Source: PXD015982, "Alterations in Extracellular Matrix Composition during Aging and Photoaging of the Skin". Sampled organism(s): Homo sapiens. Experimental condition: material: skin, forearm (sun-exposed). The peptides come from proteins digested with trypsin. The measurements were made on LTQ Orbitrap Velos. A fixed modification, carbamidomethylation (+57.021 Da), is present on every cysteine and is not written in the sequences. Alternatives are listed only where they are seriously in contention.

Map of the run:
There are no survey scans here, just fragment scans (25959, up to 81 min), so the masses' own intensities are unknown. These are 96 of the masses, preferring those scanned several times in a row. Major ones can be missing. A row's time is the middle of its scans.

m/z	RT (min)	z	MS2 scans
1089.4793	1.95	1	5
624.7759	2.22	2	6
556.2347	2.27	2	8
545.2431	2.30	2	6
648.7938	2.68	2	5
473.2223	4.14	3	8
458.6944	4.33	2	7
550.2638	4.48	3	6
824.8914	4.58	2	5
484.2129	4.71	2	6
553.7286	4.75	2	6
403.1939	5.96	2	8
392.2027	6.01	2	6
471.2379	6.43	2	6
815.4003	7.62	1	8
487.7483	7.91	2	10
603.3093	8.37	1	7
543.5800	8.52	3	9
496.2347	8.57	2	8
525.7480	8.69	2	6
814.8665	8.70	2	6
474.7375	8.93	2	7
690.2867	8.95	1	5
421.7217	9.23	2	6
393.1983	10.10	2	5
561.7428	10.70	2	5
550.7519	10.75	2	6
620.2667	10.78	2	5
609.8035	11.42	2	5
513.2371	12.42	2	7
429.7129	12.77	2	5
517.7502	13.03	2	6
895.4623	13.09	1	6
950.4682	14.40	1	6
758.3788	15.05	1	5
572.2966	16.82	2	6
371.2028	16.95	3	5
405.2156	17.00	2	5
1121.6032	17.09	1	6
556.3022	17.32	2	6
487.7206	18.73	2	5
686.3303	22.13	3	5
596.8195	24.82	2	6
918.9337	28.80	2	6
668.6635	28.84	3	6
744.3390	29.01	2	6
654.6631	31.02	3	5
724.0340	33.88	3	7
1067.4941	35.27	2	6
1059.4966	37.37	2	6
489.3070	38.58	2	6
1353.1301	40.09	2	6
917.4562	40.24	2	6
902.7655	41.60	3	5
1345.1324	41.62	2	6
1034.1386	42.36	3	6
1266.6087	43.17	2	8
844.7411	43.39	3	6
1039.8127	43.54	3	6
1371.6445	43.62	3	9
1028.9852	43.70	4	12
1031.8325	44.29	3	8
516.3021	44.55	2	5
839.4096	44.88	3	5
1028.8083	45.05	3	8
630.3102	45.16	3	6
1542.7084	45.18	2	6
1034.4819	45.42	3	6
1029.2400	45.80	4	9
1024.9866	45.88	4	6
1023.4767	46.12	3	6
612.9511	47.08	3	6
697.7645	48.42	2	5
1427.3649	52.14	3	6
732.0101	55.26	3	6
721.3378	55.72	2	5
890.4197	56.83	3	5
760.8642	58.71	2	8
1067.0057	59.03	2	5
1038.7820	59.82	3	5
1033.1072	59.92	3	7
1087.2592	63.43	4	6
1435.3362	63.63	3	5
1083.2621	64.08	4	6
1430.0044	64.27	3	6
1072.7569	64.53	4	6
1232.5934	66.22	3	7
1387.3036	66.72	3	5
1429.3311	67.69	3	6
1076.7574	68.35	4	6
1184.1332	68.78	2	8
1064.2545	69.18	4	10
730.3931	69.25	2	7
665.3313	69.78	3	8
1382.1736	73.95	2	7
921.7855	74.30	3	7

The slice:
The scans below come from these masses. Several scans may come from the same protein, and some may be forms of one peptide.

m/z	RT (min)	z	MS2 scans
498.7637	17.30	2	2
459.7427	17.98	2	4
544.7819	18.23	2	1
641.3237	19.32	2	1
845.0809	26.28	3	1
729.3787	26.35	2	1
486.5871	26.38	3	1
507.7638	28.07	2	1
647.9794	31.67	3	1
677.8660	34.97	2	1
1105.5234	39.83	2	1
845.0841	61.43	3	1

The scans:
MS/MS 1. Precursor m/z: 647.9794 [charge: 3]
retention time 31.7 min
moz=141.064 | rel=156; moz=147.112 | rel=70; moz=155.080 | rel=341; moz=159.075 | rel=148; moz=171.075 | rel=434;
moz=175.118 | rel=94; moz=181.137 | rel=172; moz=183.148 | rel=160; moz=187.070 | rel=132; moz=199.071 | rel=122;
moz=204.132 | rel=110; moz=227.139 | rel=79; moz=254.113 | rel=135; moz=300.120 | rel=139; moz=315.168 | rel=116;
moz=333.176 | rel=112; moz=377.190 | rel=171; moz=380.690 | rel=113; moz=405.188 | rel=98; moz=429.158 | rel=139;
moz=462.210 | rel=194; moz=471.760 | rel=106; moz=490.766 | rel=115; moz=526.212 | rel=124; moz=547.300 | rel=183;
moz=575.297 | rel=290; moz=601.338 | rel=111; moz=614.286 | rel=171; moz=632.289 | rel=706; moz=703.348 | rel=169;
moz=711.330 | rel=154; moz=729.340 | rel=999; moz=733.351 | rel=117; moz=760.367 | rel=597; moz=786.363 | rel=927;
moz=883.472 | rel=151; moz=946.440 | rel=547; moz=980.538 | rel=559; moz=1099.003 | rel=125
Suggested sequence: GEP[Oxidation]GPHGIQGPIGPP[Oxidation]GEEGK (35%); another sequence or form (65%)
Source protein: Collagen alpha-2(V) chain (COL5A2, P05997), if the peptide is right
Identified fragments:
147.112  y1
204.132  y2
333.176  y3
462.210  y4
632.289  y6
729.340  y7
786.363  y8
187.070  b2
300.120  b3
946.440  b10
315.168  y3-H2O
614.286  y6-H2O
711.330  y7-H2O
703.348  b15-H2O++
159.075  a2
155.080  GP internal
171.075  P[Oxidation]G internal
405.188  P[Oxidation]GPH internal
429.158  P[Oxidation]GEE internal
526.212  PP[Oxidation]GEE internal

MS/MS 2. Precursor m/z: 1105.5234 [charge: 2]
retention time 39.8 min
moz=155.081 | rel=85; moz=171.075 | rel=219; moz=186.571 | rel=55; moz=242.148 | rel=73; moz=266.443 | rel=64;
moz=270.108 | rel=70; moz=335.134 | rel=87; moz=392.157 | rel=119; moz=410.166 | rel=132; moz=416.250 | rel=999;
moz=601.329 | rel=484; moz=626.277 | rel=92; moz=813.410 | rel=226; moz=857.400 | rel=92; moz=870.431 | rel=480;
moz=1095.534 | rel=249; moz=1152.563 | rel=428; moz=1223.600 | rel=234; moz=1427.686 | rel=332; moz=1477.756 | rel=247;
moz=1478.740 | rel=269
Suggested sequence: GENGPTGAVGFAGPQGPDGQP[Oxidation]GVK (40%); another sequence or form (60%)
Source protein: Collagen alpha-2(V) chain (COL5A2, P05997), if the peptide is right
Identified fragments:
416.250  y4
601.329  y6
813.410  y8
870.431  y9
1095.534  y11
1152.563  y12
1223.600  y13
1427.686  y15
155.081  GP internal
171.075  P[Oxidation]G internal
270.108  GPD internal

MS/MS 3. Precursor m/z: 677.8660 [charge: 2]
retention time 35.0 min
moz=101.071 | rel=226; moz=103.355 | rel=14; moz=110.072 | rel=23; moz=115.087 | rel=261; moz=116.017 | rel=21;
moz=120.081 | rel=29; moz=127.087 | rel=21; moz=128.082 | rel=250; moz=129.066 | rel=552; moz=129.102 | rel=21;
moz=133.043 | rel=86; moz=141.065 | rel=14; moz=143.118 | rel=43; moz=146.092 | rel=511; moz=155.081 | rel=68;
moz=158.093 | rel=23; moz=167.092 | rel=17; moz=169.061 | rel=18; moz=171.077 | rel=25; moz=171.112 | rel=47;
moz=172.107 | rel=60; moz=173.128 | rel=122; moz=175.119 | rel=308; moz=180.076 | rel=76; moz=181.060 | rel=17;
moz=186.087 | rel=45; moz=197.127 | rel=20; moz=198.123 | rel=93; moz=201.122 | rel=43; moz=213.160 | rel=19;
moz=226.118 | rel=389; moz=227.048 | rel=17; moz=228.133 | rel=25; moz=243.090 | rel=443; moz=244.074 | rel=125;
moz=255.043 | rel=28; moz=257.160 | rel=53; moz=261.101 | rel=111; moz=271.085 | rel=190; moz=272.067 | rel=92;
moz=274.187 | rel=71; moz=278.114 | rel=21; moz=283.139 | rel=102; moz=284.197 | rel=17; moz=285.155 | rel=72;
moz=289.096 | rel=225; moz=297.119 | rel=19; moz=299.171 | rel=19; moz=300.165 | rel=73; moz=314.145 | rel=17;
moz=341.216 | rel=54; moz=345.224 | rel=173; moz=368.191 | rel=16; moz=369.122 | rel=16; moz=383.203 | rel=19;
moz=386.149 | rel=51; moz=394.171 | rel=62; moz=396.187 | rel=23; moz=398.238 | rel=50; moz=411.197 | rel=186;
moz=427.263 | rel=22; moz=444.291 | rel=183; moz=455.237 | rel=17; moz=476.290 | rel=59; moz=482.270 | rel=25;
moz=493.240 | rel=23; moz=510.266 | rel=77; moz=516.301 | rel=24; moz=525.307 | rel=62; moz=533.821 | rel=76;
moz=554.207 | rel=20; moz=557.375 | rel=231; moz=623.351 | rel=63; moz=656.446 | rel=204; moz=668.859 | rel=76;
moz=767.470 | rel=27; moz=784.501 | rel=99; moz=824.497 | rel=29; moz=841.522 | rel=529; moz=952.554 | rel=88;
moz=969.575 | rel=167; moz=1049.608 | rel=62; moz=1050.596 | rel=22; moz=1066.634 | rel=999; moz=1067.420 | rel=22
Suggested sequence: QCPQGQVIVAVR (99%)
Source protein: Dermatopontin (DPT, Q07507)
Identified fragments:
175.119  y1
274.187  y2
345.224  y3
444.291  y4
557.375  y5
656.446  y6
784.501  y7
841.522  y8
969.575  y9
1066.634  y10
533.821  y10++
289.096  b2
386.149  b3
158.093  y1-NH3
257.160  y2-NH3
427.263  y4-NH3
767.470  y7-NH3
824.497  y8-NH3
952.554  y9-NH3
1049.608  y10-NH3
525.307  y10-NH3++
271.085  b2-H2O
272.067  b2-NH3
369.122  b3-NH3
554.207  b5-NH3
101.071  a1
261.101  a2
668.859  precursor-H2O++
143.118  VA-CO internal
171.112  VA internal
186.087  QG internal
198.123  PQ-CO internal
213.160  VI internal
226.118  PQ internal
228.133  QV internal
283.139  PQG internal
284.197  IVA internal
285.155  GQV internal
314.145  QGQ internal
341.216  QVI internal
398.238  GQVI internal
411.197  PQGQ internal
510.266  PQGQV internal
623.351  PQGQVI internal
133.043  immonium C(cam)

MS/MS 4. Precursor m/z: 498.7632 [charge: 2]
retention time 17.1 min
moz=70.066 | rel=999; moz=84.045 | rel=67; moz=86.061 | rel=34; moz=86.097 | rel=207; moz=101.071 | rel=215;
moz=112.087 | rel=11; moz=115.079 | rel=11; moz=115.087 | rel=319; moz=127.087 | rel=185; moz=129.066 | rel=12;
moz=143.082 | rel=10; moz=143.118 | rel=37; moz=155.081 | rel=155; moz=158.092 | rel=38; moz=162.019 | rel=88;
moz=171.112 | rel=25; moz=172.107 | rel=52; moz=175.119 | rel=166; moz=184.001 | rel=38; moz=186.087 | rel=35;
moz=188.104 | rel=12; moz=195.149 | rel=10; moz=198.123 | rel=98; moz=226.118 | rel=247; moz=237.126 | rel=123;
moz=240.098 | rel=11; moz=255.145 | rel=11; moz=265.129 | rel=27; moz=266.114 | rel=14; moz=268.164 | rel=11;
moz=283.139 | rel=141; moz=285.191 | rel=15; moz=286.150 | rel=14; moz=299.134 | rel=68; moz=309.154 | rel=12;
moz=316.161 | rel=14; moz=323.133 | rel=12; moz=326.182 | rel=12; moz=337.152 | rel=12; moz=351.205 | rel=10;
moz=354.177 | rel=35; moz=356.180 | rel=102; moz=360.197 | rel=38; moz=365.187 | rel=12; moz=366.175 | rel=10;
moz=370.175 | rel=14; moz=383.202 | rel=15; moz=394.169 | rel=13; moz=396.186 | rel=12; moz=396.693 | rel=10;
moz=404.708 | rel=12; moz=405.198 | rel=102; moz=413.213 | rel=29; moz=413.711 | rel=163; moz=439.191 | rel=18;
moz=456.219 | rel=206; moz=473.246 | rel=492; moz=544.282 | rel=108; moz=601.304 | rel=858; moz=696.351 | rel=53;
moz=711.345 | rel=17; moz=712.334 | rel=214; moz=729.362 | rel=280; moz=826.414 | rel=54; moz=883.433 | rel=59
Suggested sequence: LGPQGAP[Oxidation]GQR (90%)
Source protein: Collagen alpha-2(V) chain (COL5A2, P05997)
Identified fragments:
175.119  y1
360.197  y3
473.246  y4
544.282  y5
601.304  y6
729.362  y7
365.187  y7++
826.414  y8
413.711  y8++
883.433  y9
171.112  b2
268.164  b3
158.092  y1-NH3
286.150  y2-NH3
456.219  y4-NH3
712.334  y7-NH3
405.198  y8-NH3++
143.118  a2
127.087  GP-CO internal
129.066  GA internal
155.081  GP internal
186.087  QG internal
198.123  PQ-CO internal
226.118  PQ internal
283.139  GPQ internal
299.134  P[Oxidation]GQ internal
354.177  PQGA internal
70.066  immonium P
84.045  immonium Q-NH3
86.097  immonium L/I
101.071  immonium Q
112.087  immonium R-NH3

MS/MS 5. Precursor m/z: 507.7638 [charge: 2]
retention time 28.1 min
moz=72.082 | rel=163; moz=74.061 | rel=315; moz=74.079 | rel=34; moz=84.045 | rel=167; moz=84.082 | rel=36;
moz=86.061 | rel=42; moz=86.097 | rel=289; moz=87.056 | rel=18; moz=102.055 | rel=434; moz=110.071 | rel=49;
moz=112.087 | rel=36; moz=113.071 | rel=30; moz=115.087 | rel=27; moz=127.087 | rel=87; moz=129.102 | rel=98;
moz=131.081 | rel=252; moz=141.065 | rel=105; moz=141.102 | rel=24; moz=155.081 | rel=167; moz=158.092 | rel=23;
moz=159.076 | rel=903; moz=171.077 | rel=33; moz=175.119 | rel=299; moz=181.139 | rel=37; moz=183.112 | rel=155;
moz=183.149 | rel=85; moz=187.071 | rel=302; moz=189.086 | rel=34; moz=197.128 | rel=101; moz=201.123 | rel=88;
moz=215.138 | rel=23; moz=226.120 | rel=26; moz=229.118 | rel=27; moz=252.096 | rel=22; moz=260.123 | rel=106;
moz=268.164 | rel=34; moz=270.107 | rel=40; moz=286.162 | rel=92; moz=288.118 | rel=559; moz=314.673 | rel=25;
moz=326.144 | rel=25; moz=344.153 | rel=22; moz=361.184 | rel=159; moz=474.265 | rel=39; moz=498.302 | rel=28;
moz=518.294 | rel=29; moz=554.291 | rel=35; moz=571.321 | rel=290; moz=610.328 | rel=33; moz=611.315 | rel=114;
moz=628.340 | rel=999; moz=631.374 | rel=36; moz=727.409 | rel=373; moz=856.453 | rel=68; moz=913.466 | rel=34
Suggested sequence: TGEVGPLGER (99%)
Source protein: Collagen alpha-3(V) chain (COL5A3, P25940)
Identified fragments:
175.119  y1
361.184  y3
474.265  y4
571.321  y5
286.162  y5++
628.340  y6
314.673  y6++
727.409  y7
856.453  y8
913.466  y9
159.076  b2
288.118  b3
158.092  y1-NH3
344.153  y3-NH3
554.291  y5-NH3
610.328  y6-H2O
611.315  y6-NH3
141.065  b2-H2O
270.107  b3-H2O
74.061  a1
131.081  a2
260.123  a3
127.087  GP-CO internal
155.081  GP internal
187.071  GE internal
201.123  EV-CO internal
229.118  EV internal
268.164  GPL internal
72.082  immonium V
84.045  immonium E-H2O
86.097  immonium L/I
102.055  immonium E
112.087  immonium R-NH3

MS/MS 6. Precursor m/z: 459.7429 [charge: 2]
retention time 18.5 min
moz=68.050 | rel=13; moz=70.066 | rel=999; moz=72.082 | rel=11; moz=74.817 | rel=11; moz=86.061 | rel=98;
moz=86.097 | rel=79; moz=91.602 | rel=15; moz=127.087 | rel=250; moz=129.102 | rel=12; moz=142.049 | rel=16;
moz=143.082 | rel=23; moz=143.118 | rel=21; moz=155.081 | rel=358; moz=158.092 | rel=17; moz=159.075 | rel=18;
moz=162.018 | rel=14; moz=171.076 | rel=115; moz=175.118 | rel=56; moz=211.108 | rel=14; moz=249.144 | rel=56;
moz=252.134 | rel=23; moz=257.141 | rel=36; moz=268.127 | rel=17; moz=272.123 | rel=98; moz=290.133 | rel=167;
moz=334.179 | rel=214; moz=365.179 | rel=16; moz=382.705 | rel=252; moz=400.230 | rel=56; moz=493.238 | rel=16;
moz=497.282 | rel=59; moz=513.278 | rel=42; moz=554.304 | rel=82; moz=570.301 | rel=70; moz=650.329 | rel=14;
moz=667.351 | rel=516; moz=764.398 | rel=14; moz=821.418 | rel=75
Suggested sequence: PGPPGPSGPR (90%)
Identified fragments:
175.118  y1
513.278  y5
257.141  y5++
570.301  y6
667.351  y7
334.179  y7++
764.398  y8
382.705  y8++
821.418  y9
155.081  b2
252.134  b3
158.092  y1-NH3
650.329  y7-NH3
127.087  a2
493.238  PPGPSG internal
70.066  immonium P

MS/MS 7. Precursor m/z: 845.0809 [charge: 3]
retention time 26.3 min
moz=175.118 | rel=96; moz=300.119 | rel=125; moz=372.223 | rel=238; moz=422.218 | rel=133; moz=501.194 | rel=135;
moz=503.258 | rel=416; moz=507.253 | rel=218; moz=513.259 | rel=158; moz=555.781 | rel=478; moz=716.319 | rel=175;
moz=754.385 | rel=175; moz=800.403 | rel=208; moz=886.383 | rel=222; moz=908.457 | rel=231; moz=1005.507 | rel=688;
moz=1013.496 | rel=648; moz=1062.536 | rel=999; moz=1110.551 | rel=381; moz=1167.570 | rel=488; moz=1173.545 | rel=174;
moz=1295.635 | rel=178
Suggested sequence: unassigned

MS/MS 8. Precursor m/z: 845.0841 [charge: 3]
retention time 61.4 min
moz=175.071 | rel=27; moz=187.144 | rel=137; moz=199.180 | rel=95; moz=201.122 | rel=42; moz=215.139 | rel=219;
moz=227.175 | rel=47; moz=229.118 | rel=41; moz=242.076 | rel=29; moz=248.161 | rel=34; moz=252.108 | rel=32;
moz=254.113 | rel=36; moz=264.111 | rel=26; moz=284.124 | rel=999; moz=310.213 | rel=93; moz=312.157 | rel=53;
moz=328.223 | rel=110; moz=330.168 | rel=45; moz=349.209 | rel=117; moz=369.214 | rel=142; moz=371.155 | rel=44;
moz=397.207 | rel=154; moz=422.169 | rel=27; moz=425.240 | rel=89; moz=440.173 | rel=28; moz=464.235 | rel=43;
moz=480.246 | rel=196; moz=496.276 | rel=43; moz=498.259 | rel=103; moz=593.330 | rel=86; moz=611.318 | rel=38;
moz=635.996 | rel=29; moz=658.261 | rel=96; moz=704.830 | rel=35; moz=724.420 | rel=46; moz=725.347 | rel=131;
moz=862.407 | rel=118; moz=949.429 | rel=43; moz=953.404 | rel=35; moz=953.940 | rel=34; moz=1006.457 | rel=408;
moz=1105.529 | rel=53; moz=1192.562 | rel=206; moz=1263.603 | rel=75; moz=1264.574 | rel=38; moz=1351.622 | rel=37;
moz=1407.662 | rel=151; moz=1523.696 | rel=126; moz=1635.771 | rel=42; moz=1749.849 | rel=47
Suggested sequence: SSPADITILLDGSASVGSHNFDTTK (99%)
Source protein: Collagen alpha-1(VI) chain (COL6A1, P12109)
Identified fragments:
248.161  y2
349.209  y3
464.235  y4
725.347  y6
862.407  y7
949.429  y8
1006.457  y9
1105.529  y10
1192.562  y11
1263.603  y12
1407.662  y14
1635.771  y16
175.071  b2
254.113  b3-H2O
440.173  b5-H2O
284.124  PAD internal
310.213  ITI-H2O internal
312.157  DIT-H2O internal
328.223  ITI internal
330.168  DIT internal
371.155  SPAD internal
397.207  PADI internal
498.259  PADIT internal

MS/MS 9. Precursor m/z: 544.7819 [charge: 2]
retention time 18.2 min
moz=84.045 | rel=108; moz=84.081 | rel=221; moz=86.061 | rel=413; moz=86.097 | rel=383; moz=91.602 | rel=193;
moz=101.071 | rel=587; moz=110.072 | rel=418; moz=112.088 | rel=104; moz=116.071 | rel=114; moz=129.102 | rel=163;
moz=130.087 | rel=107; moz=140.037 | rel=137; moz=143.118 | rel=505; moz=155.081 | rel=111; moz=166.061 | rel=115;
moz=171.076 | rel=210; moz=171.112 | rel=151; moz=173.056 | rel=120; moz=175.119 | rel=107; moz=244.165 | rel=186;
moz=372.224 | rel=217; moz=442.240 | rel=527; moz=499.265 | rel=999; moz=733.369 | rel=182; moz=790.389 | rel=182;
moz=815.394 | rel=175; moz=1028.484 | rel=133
Suggested sequence: GLQGPHGPP[Oxidation]GR (70%); another sequence or form (30%)
Source protein: Collagen alpha-3(V) chain (COL5A3, P25940), if the peptide is right
Identified fragments:
175.119  y1
442.240  y4
499.265  y5
733.369  y7
790.389  y8
171.112  b2
143.118  a2
155.081  GP internal
171.076  P[Oxidation]G internal
84.045  immonium Q-NH3
86.097  immonium L/I
101.071  immonium Q
110.072  immonium H
112.088  immonium R-NH3

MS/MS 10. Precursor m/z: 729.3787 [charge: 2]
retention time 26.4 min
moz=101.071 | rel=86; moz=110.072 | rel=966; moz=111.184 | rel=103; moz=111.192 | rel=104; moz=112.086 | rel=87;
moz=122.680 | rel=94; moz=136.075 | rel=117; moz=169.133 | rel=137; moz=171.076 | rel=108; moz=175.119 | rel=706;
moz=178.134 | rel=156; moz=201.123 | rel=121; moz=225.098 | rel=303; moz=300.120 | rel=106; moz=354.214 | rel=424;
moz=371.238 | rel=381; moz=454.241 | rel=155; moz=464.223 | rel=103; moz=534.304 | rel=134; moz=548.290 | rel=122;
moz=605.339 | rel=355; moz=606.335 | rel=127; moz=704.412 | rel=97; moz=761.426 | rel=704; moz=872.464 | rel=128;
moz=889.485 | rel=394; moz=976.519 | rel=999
Suggested sequence: LSGSHSQGVAYPVR (99%)
Source protein: Basement membrane-specific heparan sulfate proteoglycan core protein (HSPG2, P98160)
Identified fragments:
175.119  y1
371.238  y3
534.304  y4
605.339  y5
704.412  y6
761.426  y7
889.485  y8
976.519  y9
201.123  b2
354.214  y3-NH3
872.464  y8-NH3
548.290  y10-H2O++
464.223  b5-H2O
225.098  SH internal
101.071  immonium Q
110.072  immonium H
112.086  immonium R-NH3
136.075  immonium Y

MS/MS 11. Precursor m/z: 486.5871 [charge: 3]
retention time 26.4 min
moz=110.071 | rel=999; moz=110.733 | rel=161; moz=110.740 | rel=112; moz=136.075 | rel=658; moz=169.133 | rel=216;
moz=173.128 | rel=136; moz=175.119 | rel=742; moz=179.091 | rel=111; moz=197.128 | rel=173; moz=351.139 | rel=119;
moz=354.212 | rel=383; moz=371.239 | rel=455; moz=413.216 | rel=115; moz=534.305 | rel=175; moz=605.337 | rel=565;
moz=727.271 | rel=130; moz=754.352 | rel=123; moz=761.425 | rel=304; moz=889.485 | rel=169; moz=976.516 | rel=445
The same neutral mass as scan 10, in a different charge state and at about the same time. Shared peaks include that scan's y1, y3, y4, y5, y7, y8 and y9.
Suggested sequence: LSGSHSQGVAYPVR (99%)
Source protein: Basement membrane-specific heparan sulfate proteoglycan core protein (HSPG2, P98160)
Identified fragments:
175.119  y1
371.239  y3
534.305  y4
605.337  y5
761.425  y7
889.485  y8
976.516  y9
754.352  b8
354.212  y3-NH3
173.128  a2
169.133  PV-CO internal
197.128  PV internal
110.071  immonium H
136.075  immonium Y

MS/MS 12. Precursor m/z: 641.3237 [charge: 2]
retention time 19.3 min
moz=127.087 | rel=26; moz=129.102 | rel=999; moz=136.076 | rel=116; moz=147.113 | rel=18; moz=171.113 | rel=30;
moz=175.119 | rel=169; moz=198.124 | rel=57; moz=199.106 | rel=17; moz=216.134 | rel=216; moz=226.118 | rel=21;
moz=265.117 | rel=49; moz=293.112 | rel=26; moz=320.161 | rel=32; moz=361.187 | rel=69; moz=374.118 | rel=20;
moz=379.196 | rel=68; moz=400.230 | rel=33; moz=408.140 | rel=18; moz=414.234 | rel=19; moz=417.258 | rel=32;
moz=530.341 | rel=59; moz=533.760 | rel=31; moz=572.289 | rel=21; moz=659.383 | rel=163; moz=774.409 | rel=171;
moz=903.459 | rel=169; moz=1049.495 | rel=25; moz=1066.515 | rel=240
Suggested sequence: SKYEDEINKR (99%)
Source protein: Keratin, type II cytoskeletal 1b (KRT77, Q7Z794) (or a close relative)
Identified fragments:
175.119  y1
417.258  y3
530.341  y4
659.383  y5
774.409  y6
903.459  y7
1066.515  y8
533.760  y8++
216.134  b2
379.196  b3
400.230  y3-NH3
1049.495  y8-NH3
198.124  b2-H2O
199.106  b2-NH3
361.187  b3-H2O
265.117  YE-CO internal
293.112  YE internal
374.118  EDE internal
408.140  YED internal
136.076  immonium Y

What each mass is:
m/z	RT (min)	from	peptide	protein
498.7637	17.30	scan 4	LGPQGAP[Oxidation]GQR	COL5A2
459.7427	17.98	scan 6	PGPPGPSGPR	-
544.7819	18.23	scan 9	GLQGPHGPP[Oxidation]GR (uncertain)	COL5A3, if the peptide is right
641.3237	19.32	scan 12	SKYEDEINKR	KRT77 (or a close relative)
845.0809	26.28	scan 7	no label	-
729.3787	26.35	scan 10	LSGSHSQGVAYPVR	HSPG2
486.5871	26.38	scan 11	LSGSHSQGVAYPVR	HSPG2
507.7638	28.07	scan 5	TGEVGPLGER	COL5A3
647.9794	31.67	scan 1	GEP[Oxidation]GPHGIQGPIGPP[Oxidation]GEEGK (only a guess)	COL5A2, if the peptide is right
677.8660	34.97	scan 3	QCPQGQVIVAVR	DPT
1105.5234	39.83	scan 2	GENGPTGAVGFAGPQGPDGQP[Oxidation]GVK (only a guess)	COL5A2, if the peptide is right
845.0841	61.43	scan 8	SSPADITILLDGSASVGSHNFDTTK	COL6A1